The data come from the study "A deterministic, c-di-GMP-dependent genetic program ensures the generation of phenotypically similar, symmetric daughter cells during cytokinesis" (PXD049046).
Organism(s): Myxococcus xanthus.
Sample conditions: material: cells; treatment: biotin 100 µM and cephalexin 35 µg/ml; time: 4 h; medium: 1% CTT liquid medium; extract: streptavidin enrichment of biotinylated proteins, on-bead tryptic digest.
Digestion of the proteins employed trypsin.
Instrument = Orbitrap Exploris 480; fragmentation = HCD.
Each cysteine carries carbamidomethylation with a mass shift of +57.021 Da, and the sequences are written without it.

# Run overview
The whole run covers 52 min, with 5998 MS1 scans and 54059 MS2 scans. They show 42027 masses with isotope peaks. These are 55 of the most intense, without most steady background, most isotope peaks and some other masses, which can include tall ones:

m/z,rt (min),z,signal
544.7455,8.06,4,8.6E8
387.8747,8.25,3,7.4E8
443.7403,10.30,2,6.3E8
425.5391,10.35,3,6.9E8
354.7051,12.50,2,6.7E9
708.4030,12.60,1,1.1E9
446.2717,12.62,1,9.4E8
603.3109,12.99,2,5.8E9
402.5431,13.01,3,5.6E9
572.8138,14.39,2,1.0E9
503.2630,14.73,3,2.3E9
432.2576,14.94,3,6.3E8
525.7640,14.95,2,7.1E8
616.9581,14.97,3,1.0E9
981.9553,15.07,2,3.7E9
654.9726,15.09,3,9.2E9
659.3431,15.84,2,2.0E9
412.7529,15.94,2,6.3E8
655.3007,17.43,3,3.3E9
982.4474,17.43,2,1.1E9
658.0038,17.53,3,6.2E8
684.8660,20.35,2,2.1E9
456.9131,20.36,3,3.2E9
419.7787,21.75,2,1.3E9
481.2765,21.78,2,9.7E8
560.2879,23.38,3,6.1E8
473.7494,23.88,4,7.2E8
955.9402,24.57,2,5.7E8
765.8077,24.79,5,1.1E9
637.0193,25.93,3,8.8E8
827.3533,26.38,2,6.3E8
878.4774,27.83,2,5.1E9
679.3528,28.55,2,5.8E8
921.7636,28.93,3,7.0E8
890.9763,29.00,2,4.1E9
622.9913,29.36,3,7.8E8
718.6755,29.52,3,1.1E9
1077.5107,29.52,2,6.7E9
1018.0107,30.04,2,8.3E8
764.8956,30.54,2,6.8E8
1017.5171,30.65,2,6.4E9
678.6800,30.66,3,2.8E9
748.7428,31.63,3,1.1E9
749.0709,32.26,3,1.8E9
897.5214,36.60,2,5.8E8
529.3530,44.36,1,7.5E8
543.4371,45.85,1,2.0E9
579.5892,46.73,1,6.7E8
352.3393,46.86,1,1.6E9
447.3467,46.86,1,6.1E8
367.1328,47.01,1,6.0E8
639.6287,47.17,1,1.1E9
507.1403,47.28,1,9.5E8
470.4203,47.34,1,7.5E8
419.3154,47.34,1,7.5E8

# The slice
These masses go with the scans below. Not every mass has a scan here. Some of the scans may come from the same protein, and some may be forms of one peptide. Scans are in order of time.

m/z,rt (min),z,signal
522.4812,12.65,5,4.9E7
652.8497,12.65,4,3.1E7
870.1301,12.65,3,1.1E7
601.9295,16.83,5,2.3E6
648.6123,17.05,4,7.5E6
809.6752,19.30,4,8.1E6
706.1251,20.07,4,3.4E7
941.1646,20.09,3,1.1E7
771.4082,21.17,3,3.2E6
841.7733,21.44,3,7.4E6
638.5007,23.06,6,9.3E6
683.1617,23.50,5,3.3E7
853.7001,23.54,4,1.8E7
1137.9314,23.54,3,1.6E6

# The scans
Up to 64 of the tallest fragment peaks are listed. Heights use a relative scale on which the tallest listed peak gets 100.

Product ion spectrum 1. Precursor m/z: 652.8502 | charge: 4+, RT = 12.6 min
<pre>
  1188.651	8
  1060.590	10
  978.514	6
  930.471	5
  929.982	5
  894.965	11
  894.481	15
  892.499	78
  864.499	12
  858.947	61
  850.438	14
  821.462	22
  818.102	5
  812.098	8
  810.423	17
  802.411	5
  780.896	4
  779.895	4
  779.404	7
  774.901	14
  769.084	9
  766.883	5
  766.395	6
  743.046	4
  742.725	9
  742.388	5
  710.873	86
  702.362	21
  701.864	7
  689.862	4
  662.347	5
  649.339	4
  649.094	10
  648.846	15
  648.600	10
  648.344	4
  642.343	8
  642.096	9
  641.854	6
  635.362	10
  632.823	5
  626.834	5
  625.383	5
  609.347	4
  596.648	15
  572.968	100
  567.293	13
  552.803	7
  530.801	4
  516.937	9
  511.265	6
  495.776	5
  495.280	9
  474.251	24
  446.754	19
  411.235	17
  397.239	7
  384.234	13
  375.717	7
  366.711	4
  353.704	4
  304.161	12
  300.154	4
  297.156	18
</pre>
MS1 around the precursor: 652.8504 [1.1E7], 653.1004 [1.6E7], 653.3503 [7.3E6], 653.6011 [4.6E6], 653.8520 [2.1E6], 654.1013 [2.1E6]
Match: LNRPATPAAPAQPAGPRPNAAREER (confident, 99%)
Protein: Dihydrolipoyllysine-residue succinyltransferase component of 2-oxoglutarate dehydrogenase complex (sucB, Q1CZK2)
Ions assigned: 304.161 = y2, 626.834 = y11 2+, 662.347 = y12 2+, 710.873 = y13 2+, 474.251 = y13 3+, 774.901 = y14 2+, 516.937 = y14 3+, 810.423 = y15 2+, 858.947 = y16 2+, 572.968 = y16 3+, 596.648 = y17 3+, 929.982 = y18 2+, 978.514 = y19 2+, 742.388 = y22 3+, 384.234 = b3, 375.717 = b7 2+, 821.462 = b8, 411.235 = b8 2+, 892.499 = b9, 446.754 = b9 2+, 495.280 = b10 2+, 1060.590 = b11, 530.801 = b11 2+, 1188.651 = b12, 769.084 = b23 3+, 812.098 = b24 3+, 701.864 = y13-H2O 2+, 702.362 = y13-NH3 2+, 766.395 = y14-NH3 2+, 850.438 = y16-NH3 2+, 635.362 = b6-H2O, 366.711 = b7-H2O 2+, 648.344 = precursor-H2O 4+, 648.600 = precursor-NH3 4+, 297.156 = int PAQ, 648.846 = precursor-NH3 4+ 13C, 649.094 = precursor-NH3 4+ 13C2, 649.339 = precursor-NH3 4+ 13C3, 742.725 = y22 3+ 13C

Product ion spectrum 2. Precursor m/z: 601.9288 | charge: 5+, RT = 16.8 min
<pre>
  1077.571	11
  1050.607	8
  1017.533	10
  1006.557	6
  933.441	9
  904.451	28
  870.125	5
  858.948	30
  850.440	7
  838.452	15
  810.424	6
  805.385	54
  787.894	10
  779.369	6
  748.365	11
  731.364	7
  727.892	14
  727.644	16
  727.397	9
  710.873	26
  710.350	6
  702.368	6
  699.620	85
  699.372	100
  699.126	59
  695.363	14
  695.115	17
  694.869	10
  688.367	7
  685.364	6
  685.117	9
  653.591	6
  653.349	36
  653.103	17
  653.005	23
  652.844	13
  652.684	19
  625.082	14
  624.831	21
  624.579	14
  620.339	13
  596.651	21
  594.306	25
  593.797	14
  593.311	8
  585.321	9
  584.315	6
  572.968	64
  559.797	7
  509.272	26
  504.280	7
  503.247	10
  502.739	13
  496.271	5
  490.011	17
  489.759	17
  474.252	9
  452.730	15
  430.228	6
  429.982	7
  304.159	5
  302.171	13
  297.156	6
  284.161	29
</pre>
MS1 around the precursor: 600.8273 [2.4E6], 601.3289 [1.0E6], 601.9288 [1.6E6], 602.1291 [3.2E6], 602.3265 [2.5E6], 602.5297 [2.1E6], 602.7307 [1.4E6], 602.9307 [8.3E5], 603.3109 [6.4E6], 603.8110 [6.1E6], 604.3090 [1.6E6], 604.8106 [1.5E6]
Compared with scan 1, this peptide measures about 397.24 Da heavier. Recurring here: that scan's y2, y13 2+, y13 3+, y15 2+, y16 2+, y16 3+ and y17 3+.
Match: VLGQLNRPATPAAPAQPAGPRPNAAREER (leaning, 75%) / other (doubtful, 25%)
Protein: Dihydrolipoyllysine-residue succinyltransferase component of 2-oxoglutarate dehydrogenase complex (sucB, Q1CZK2), if the peptide is right
Ions assigned: 304.159 = y2, 710.873 = y13 2+, 474.252 = y13 3+, 810.424 = y15 2+, 858.948 = y16 2+, 572.968 = y16 3+, 596.651 = y17 3+, 652.684 = y19 3+, 870.125 = y25 3+, 1050.607 = b10, 653.349 = y12-H2O 2+, 702.368 = y13-NH3 2+, 850.440 = y16-NH3 2+, 297.156 = int PAQ, 509.272 = int PATPAA

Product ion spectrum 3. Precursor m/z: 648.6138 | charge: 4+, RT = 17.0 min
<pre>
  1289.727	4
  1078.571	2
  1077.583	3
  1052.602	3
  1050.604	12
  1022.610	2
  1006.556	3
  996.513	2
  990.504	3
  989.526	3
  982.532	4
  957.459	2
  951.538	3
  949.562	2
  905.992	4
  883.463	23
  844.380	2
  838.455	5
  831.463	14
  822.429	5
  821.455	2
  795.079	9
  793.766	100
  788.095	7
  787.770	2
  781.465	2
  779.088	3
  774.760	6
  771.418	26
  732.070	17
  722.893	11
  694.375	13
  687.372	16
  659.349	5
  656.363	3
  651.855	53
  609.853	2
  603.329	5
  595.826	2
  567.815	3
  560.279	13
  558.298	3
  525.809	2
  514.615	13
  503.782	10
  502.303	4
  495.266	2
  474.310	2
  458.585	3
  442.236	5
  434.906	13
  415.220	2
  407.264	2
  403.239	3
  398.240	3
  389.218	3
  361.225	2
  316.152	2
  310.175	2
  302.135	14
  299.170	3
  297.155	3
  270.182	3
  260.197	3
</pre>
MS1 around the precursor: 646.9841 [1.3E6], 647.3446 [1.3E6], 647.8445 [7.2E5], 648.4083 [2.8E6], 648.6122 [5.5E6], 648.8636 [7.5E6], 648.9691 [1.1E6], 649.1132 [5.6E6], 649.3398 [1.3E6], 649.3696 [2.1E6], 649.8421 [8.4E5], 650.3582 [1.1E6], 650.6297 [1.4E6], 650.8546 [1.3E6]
Match: VLGQLNRPATPAAPAQPAGPRPNAAR (confident, 99%)
Protein: Dihydrolipoyllysine-residue succinyltransferase component of 2-oxoglutarate dehydrogenase complex (sucB, Q1CZK2)
Ions assigned: 1006.556 = y10, 503.782 = y10 2+, 567.815 = y11 2+, 603.329 = y12 2+, 651.855 = y13 2+, 434.906 = y13 3+, 687.372 = y14 2+, 458.585 = y14 3+, 722.893 = y15 2+, 771.418 = y16 2+, 514.615 = y16 3+, 656.363 = y20 3+, 694.375 = y21 3+, 732.070 = y22 3+, 774.760 = y23 3+, 793.766 = y24 3+, 831.463 = y25 3+, 270.182 = b3, 398.240 = b4, 781.465 = b7, 949.562 = b9, 1050.604 = b10, 525.809 = b10 2+, 609.853 = b12 2+, 1289.727 = b13, 905.992 = b19 2+, 989.526 = y10-NH3, 495.266 = y10-NH3 2+, 1022.610 = a10, 297.155 = int PAQ, 299.170 = int LGQ

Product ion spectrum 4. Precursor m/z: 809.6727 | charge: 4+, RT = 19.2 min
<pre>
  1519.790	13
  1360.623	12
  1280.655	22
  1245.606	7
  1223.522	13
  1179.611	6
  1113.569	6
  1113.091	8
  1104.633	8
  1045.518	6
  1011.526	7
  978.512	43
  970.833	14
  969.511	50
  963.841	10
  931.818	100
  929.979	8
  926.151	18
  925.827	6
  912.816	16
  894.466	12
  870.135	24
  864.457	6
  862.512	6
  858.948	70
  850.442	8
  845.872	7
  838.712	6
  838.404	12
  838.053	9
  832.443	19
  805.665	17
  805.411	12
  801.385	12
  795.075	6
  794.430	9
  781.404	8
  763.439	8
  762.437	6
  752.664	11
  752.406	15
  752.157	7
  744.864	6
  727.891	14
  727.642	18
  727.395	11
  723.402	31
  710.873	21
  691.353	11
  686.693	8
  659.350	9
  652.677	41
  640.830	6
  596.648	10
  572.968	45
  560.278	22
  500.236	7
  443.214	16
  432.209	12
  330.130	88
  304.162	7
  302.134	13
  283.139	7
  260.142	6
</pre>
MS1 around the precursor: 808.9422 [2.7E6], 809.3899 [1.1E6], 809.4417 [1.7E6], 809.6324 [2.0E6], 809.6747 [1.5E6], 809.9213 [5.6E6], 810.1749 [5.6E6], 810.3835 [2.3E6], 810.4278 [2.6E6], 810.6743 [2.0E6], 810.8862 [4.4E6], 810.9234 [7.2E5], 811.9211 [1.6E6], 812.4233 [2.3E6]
Compared with scan 1, this peptide measures about 627.29 Da heavier. Recurring here: scan 1's y2, y13 2+, y16 2+, y16 3+, y17 3+, y18 2+ and y19 2+. Shifted by that mass: that scan's b3 to 1011.526 (b9 here), b9 to 1519.790 (b15 here).
Match: DDVLGQLNRPATPAAPAQPAGPRPNAAREER (fairly confident, 90%)
Protein: Dihydrolipoyllysine-residue succinyltransferase component of 2-oxoglutarate dehydrogenase complex (sucB, Q1CZK2)
Ions assigned: 304.162 = y2, 710.873 = y13 2+, 858.948 = y16 2+, 572.968 = y16 3+, 894.466 = y17 2+, 596.648 = y17 3+, 929.979 = y18 2+, 978.512 = y19 2+, 652.677 = y19 3+, 1113.091 = y22 2+, 794.430 = y23 3+, 832.443 = y24 3+, 870.135 = y25 3+, 912.816 = y26 3+, 931.818 = y27 3+, 969.511 = y28 3+, 727.395 = y28 4+, 752.157 = y29 4+, 330.130 = b3, 443.214 = b4, 500.236 = b5, 1011.526 = b9, 1179.611 = b11, 1280.655 = b12, 640.830 = b12 2+, 1519.790 = b15, 850.442 = y16-NH3 2+, 838.404 = b8-NH3, 302.134 = a3, 805.411 = precursor-NH3 4+, 283.139 = int PNA, 727.642 = y28 4+ 13C, 727.891 = y28 4+ 13C2, 752.406 = y29 4+ 13C, 752.664 = y29 4+ 13C2, 805.665 = precursor-NH3 4+ 13C

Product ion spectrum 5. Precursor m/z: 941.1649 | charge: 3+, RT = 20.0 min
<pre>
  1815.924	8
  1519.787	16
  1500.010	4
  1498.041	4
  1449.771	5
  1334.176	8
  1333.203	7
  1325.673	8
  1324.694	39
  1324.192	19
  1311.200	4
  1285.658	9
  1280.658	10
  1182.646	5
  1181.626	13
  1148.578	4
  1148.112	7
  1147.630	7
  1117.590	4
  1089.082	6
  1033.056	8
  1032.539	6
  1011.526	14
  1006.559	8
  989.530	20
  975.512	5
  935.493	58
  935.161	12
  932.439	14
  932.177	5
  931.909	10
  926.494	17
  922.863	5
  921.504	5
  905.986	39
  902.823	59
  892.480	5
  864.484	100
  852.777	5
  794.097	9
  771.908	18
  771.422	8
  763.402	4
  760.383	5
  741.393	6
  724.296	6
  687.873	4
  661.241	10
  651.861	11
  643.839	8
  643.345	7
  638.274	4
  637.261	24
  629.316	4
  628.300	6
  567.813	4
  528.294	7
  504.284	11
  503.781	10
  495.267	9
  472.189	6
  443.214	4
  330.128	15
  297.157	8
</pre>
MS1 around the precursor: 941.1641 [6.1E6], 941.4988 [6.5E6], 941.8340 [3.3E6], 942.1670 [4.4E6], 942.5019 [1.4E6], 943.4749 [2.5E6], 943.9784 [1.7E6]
Relative to scan 3, the neutral mass is about 230.05 Da heavier. The peaks in common include that scan's y10, y10 2+, y11 2+, y13 2+ and y16 2+. Moved by the same mass: that scan's b4 to 628.300 (b6 here), b7 to 1011.526 (b9 here), b10 to 1280.658 (b12 here), b13 to 1519.787 (b15 here).
Match: DDVLGQLNRPATPAAPAQPAGPRPNAAR (fairly confident, 90%)
Protein: Dihydrolipoyllysine-residue succinyltransferase component of 2-oxoglutarate dehydrogenase complex (sucB, Q1CZK2)
Ions assigned: 528.294 = y5, 1006.559 = y10, 503.781 = y10 2+, 567.813 = y11 2+, 651.861 = y13 2+, 771.422 = y16 2+, 905.986 = y19 2+, 864.484 = y26 3+, 902.823 = y27 3+, 330.128 = b3, 443.214 = b4, 628.300 = b6, 1011.526 = b9, 1280.658 = b12, 1519.787 = b15, 760.383 = b15 2+, 1815.924 = b18, 1324.192 = b27 2+, 892.480 = y9-NH3, 989.530 = y10-NH3, 495.267 = y10-NH3 2+, 1117.590 = y11-NH3, 1285.658 = y13-NH3, 643.345 = y13-NH3 2+, 975.512 = y20-NH3 2+, 1032.539 = y21-NH3 2+, 1089.082 = y22-NH3 2+, 1181.626 = y24-NH3 2+, 935.161 = precursor-H2O 3+, 935.493 = precursor-NH3 3+, 297.157 = int PAQ, 504.284 = y10 2+ 13C, 1324.694 = b27 2+ 13C

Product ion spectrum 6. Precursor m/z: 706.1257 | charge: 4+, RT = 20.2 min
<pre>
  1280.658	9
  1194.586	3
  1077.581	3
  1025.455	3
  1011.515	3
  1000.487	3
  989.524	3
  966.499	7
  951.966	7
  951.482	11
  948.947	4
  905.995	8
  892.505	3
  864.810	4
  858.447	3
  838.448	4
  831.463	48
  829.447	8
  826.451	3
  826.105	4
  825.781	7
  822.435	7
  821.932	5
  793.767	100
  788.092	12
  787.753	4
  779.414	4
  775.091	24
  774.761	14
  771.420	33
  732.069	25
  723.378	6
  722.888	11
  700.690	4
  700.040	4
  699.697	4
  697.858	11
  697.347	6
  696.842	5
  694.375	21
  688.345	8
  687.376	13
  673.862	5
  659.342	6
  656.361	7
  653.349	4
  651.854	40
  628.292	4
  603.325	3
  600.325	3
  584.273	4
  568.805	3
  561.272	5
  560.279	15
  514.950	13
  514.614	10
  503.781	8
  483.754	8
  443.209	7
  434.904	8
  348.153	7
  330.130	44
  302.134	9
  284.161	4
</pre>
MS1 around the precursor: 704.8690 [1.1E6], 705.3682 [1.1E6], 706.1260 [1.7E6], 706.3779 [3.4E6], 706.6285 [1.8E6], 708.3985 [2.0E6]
Same neutral mass as scan 5, in a different charge state and at about the same time. The peaks in common include that scan's b4, b6, b9, b12, y10 2+, y13 2+, y16 2+ and y19 2+.
Match: DDVLGQLNRPATPAAPAQPAGPRPNAAR (confident, 99%)
Protein: Dihydrolipoyllysine-residue succinyltransferase component of 2-oxoglutarate dehydrogenase complex (sucB, Q1CZK2)
Ions assigned: 838.448 = y8, 503.781 = y10 2+, 603.325 = y12 2+, 651.854 = y13 2+, 434.904 = y13 3+, 687.376 = y14 2+, 722.888 = y15 2+, 771.420 = y16 2+, 514.614 = y16 3+, 821.932 = y17 2+, 905.995 = y19 2+, 656.361 = y20 3+, 694.375 = y21 3+, 732.069 = y22 3+, 774.761 = y23 3+, 793.767 = y24 3+, 831.463 = y25 3+, 330.130 = b3, 443.209 = b4, 628.292 = b6, 1011.515 = b9, 1280.658 = b12, 989.524 = y10-NH3, 723.378 = b7-H2O, 302.134 = a3, 514.950 = y16 3+ 13C, 775.091 = y23 3+ 13C, 822.435 = y17 2+ 13C

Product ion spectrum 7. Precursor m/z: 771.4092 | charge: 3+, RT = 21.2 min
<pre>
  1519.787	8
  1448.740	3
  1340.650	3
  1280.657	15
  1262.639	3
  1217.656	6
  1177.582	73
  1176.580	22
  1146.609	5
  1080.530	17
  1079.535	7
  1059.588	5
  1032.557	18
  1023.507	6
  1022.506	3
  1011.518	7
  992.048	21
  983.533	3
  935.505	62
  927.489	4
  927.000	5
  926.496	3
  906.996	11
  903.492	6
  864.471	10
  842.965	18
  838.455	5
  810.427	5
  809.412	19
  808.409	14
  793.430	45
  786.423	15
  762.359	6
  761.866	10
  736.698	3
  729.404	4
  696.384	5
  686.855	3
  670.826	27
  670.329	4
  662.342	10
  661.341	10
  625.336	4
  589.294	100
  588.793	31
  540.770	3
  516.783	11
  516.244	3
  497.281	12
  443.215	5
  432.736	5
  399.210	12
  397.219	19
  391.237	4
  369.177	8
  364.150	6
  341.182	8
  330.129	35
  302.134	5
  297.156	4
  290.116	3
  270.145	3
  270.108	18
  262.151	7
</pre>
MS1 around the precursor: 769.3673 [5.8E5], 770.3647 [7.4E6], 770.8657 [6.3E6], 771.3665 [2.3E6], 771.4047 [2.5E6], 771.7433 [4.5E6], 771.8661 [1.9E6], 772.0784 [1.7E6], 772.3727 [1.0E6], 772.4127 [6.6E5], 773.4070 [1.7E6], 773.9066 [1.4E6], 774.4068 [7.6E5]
Relative to scan 5, the neutral mass is about 509.27 Da lighter. Shared peaks include that scan's b3, b4, b9, b12 and b15. Moved by the same mass, divided by the ion's charge: scan 5's y10 to 497.281 (y5 here), y13 2+ to 397.219 (y8 2+ here), y16 2+ to 516.783 (y11 2+ here).
Match: DDVLGQLNRPATPAAPAQPAGPR (confident, 99%)
Protein: Dihydrolipoyllysine-residue succinyltransferase component of 2-oxoglutarate dehydrogenase complex (sucB, Q1CZK2)
Ions assigned: 497.281 = y5, 625.336 = y6, 696.384 = y7, 793.430 = y8, 397.219 = y8 2+, 864.471 = y9, 432.736 = y9 2+, 935.505 = y10, 1032.557 = y11, 516.783 = y11 2+, 729.404 = y15 2+, 786.423 = y16 2+, 842.965 = y17 2+, 906.996 = y18 2+, 992.048 = y20 2+, 330.129 = b3, 443.215 = b4, 1011.518 = b9, 1280.657 = b12, 1448.740 = b14, 1519.787 = b15, 926.496 = y19-H2O 2+, 927.000 = y19-NH3 2+, 983.533 = y20-NH3 2+, 1262.639 = b12-H2O, 302.134 = a3, 270.145 = int PAT, 297.156 = int PAQ, 341.182 = int ATPA

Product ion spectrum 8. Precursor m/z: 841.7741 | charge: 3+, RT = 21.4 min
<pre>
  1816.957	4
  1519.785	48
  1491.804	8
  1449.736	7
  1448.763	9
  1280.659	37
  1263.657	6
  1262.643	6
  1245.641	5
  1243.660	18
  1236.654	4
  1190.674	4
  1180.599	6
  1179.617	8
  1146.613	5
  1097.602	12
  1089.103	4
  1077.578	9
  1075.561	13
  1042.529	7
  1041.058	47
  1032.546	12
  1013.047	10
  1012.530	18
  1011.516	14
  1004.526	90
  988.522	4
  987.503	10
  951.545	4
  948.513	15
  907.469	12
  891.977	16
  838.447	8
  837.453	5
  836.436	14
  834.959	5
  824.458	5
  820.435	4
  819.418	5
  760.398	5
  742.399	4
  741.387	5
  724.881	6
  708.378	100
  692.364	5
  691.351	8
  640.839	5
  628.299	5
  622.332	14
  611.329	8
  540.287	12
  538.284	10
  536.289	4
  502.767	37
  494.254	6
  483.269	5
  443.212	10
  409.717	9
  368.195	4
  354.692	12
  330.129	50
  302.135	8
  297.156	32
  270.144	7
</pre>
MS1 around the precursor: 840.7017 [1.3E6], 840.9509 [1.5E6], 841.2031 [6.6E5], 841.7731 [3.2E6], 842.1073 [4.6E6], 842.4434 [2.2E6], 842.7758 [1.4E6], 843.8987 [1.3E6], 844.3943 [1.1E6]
Compared with scan 7, this peptide measures about 211.09 Da heavier. Recurring here: that scan's b3, b4, b9, b12, b14 and b15. Shifted by that mass, divided by the ion's charge: scan 7's y5 to 708.378 (y7 here), y6 to 836.436 (y8 here), y7 to 907.469 (y9 here), y8 to 1004.526 (y10 here), y8 2+ to 502.767 (y10 2+ here).
Match: DDVLGQLNRPATPAAPAQPAGPRPN (confident, 99%)
Protein: Dihydrolipoyllysine-residue succinyltransferase component of 2-oxoglutarate dehydrogenase complex (sucB, Q1CZK2)
Ions assigned: 483.269 = y4, 540.287 = y5, 611.329 = y6, 708.378 = y7, 354.692 = y7 2+, 836.436 = y8, 907.469 = y9, 1004.526 = y10, 502.767 = y10 2+, 1075.561 = y11, 538.284 = y11 2+, 1146.613 = y12, 1243.660 = y13, 622.332 = y13 2+, 834.959 = y17 2+, 891.977 = y18 2+, 948.513 = y19 2+, 1012.530 = y20 2+, 1041.058 = y21 2+, 1097.602 = y22 2+, 330.129 = b3, 443.212 = b4, 628.299 = b6, 741.387 = b7, 1011.516 = b9, 1179.617 = b11, 1280.659 = b12, 640.839 = b12 2+, 1448.763 = b14, 724.881 = b14 2+, 1519.785 = b15, 760.398 = b15 2+, 691.351 = y7-NH3, 819.418 = y8-NH3, 987.503 = y10-NH3, 494.254 = y10-NH3 2+, 1032.546 = y21-NH3 2+, 1089.103 = y22-NH3 2+, 1262.643 = b12-H2O, 1263.657 = b12-NH3, 302.135 = a3, 270.144 = int PAT, 297.156 = int PAQ, 368.195 = int APAQ

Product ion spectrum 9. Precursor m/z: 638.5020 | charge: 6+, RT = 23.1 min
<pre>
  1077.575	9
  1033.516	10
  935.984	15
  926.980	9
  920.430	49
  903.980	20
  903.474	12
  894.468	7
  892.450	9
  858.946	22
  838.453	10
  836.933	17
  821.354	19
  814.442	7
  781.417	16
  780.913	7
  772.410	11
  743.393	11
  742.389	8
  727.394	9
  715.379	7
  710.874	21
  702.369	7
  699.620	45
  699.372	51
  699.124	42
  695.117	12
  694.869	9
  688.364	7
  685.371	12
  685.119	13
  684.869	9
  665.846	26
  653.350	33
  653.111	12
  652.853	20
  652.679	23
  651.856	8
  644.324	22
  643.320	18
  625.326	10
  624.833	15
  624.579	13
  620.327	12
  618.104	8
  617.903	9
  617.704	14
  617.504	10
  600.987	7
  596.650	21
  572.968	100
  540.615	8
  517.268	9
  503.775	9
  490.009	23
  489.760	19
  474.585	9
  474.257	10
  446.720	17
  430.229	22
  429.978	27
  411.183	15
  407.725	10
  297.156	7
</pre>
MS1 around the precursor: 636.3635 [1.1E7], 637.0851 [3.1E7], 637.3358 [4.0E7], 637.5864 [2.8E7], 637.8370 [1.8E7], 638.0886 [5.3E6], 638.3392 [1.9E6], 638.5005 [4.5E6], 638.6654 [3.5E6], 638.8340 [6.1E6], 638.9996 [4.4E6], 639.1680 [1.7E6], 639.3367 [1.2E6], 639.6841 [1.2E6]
Match: VHK[+226.0776]DDVLGQLNRPATPAAPAQPAGPRPNAAREER (tentative, 40%) / other (tentative, 60%)
Protein: Dihydrolipoyllysine-residue succinyltransferase component of 2-oxoglutarate dehydrogenase complex (sucB, Q1CZK2), if the peptide is right
Ions assigned: 710.874 = y13 2+, 474.257 = y13 3+, 540.615 = y15 3+, 858.946 = y16 2+, 572.968 = y16 3+, 894.468 = y17 2+, 596.650 = y17 3+, 620.327 = y18 3+, 652.679 = y19 3+, 742.389 = y22 3+, 821.354 = b5, 411.183 = b5 2+, 920.430 = b6, 1033.516 = b7, 517.268 = b7 2+, 935.984 = b15 2+, 643.320 = y5-NH3, 653.350 = y12-H2O 2+, 702.369 = y13-NH3 2+, 926.980 = b15-H2O 2+, 297.156 = int PAQ

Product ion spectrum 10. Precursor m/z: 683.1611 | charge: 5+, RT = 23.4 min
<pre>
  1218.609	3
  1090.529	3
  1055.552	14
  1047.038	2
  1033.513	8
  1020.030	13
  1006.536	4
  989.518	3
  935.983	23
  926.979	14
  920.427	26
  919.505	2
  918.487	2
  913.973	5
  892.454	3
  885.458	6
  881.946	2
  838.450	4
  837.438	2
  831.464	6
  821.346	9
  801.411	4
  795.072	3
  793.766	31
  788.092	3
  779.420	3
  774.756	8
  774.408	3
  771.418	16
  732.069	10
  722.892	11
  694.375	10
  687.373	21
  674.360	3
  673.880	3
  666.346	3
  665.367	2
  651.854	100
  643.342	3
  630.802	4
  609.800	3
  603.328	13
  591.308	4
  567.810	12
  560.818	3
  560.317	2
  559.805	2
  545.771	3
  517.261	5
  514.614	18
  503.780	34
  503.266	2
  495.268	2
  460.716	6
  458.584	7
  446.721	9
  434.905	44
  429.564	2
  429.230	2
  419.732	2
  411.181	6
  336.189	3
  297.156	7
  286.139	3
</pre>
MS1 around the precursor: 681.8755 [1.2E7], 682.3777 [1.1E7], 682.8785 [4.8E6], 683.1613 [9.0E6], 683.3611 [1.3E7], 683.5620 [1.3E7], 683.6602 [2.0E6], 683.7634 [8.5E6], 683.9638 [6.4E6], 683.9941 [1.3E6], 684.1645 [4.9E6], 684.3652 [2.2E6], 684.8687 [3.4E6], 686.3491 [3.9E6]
Relative to scan 6, this peptide measures about 590.30 Da heavier. Shared peaks include that scan's y15 2+, y16 2+, y16 3+, y21 3+, y22 3+, y23 3+, y24 3+ and y25 3+. Shifted by that mass: scan 6's b3 to 920.427 (b6 here), b4 to 1033.513 (b7 here).
Match: VHK[+226.0776]DDVLGQLNRPATPAAPAQPAGPRPNAAR (fairly confident, 85%) / other (doubtful, 15%)
Protein: Dihydrolipoyllysine-residue succinyltransferase component of 2-oxoglutarate dehydrogenase complex (sucB, Q1CZK2)
Ions assigned: 419.732 = y8 2+, 503.780 = y10 2+, 336.189 = y10 3+, 567.810 = y11 2+, 603.328 = y12 2+, 651.854 = y13 2+, 434.905 = y13 3+, 687.373 = y14 2+, 458.584 = y14 3+, 722.892 = y15 2+, 771.418 = y16 2+, 514.614 = y16 3+, 694.375 = y21 3+, 732.069 = y22 3+, 774.756 = y23 3+, 793.766 = y24 3+, 831.464 = y25 3+, 591.308 = b3, 411.181 = b5 2+, 920.427 = b6, 460.716 = b6 2+, 1033.513 = b7, 517.261 = b7 2+, 1090.529 = b8, 545.771 = b8 2+, 609.800 = b9 2+, 666.346 = b10 2+, 801.411 = b12 2+, 885.458 = b14 2+, 935.983 = b15 2+, 1020.030 = b17 2+, 1055.552 = b18 2+, 989.518 = y10-NH3, 495.268 = y10-NH3 2+, 643.342 = y13-NH3 2+, 926.979 = b15-H2O 2+, 1047.038 = b18-NH3 2+, 297.156 = int PAQ

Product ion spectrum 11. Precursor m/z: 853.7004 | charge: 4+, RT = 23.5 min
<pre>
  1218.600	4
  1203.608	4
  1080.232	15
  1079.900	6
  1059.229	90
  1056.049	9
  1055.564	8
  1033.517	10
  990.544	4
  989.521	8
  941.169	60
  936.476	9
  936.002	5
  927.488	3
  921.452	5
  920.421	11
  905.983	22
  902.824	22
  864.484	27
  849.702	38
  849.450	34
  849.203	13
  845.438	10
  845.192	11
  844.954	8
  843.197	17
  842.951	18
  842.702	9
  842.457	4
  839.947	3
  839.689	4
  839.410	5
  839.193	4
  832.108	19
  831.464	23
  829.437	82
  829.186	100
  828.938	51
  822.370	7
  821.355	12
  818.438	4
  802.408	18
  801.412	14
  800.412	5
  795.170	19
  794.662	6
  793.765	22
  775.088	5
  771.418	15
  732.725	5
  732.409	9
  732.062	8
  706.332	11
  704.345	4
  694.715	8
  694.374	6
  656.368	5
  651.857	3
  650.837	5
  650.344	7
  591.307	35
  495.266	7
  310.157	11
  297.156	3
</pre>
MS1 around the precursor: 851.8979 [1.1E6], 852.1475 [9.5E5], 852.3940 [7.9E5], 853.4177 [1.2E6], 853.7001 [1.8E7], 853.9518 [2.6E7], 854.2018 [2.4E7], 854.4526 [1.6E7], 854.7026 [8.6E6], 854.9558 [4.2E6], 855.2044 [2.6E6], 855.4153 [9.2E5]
Match: VHK[+226.0776]DDVLGQLNRPATPAAPAQPAGPRPNAAR (tentative, 40%) / other (tentative, 60%)
Protein: Dihydrolipoyllysine-residue succinyltransferase component of 2-oxoglutarate dehydrogenase complex (sucB, Q1CZK2), if the peptide is right
Ions assigned: 651.857 = y13 2+, 771.418 = y16 2+, 905.983 = y19 2+, 656.368 = y20 3+, 694.374 = y21 3+, 732.062 = y22 3+, 793.765 = y24 3+, 831.464 = y25 3+, 864.484 = y26 3+, 902.824 = y27 3+, 941.169 = y28 3+, 1059.229 = y29 3+, 828.938 = y30 4+, 591.307 = b3, 706.332 = b4, 821.355 = b5, 920.421 = b6, 1033.517 = b7, 1218.600 = b9, 801.412 = b12 2+, 936.002 = b15 2+, 1055.564 = b18 2+, 1203.608 = b21 2+, 1079.900 = b30 3+, 989.521 = y10-NH3, 495.266 = y10-NH3 2+, 927.488 = b15-NH3 2+, 849.203 = precursor-H2O 4+, 849.450 = precursor-NH3 4+, 297.156 = int PAQ, 694.715 = y21 3+ 13C, 829.186 = y30 4+ 13C, 829.437 = y30 4+ 13C2, 849.702 = precursor-NH3 4+ 13C, 1080.232 = b30 3+ 13C

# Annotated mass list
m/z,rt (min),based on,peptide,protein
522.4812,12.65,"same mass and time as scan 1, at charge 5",LNRPATPAAPAQPAGPRPNAAREER,sucB
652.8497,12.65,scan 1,LNRPATPAAPAQPAGPRPNAAREER,sucB
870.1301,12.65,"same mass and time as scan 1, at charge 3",LNRPATPAAPAQPAGPRPNAAREER,sucB
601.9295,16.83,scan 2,VLGQLNRPATPAAPAQPAGPRPNAAREER (uncertain),"sucB, if the peptide is right"
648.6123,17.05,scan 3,VLGQLNRPATPAAPAQPAGPRPNAAR,sucB
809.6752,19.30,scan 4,DDVLGQLNRPATPAAPAQPAGPRPNAAREER,sucB
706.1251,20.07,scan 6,DDVLGQLNRPATPAAPAQPAGPRPNAAR,sucB
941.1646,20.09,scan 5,DDVLGQLNRPATPAAPAQPAGPRPNAAR,sucB
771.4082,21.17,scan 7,DDVLGQLNRPATPAAPAQPAGPR,sucB
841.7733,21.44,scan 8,DDVLGQLNRPATPAAPAQPAGPRPN,sucB
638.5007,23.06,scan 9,VHK[+226.0776]DDVLGQLNRPATPAAPAQPAGPRPNAAREER (only a guess),"sucB, if the peptide is right"
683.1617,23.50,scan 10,VHK[+226.0776]DDVLGQLNRPATPAAPAQPAGPRPNAAR,sucB
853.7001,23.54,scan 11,VHK[+226.0776]DDVLGQLNRPATPAAPAQPAGPRPNAAR (only a guess),"sucB, if the peptide is right"
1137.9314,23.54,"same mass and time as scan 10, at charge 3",VHK[+226.0776]DDVLGQLNRPATPAAPAQPAGPRPNAAR,sucB

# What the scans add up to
- Scans 1, 3, 4, 5, 6, 7, 8 and 10: 7 peptides of Dihydrolipoyllysine-residue succinyltransferase component of 2-oxoglutarate dehydrogenase complex (sucB, Q1CZK2). These scans cover residues 138-171 of its 398 residues. Scans 2, 9 and 11 may belong here too.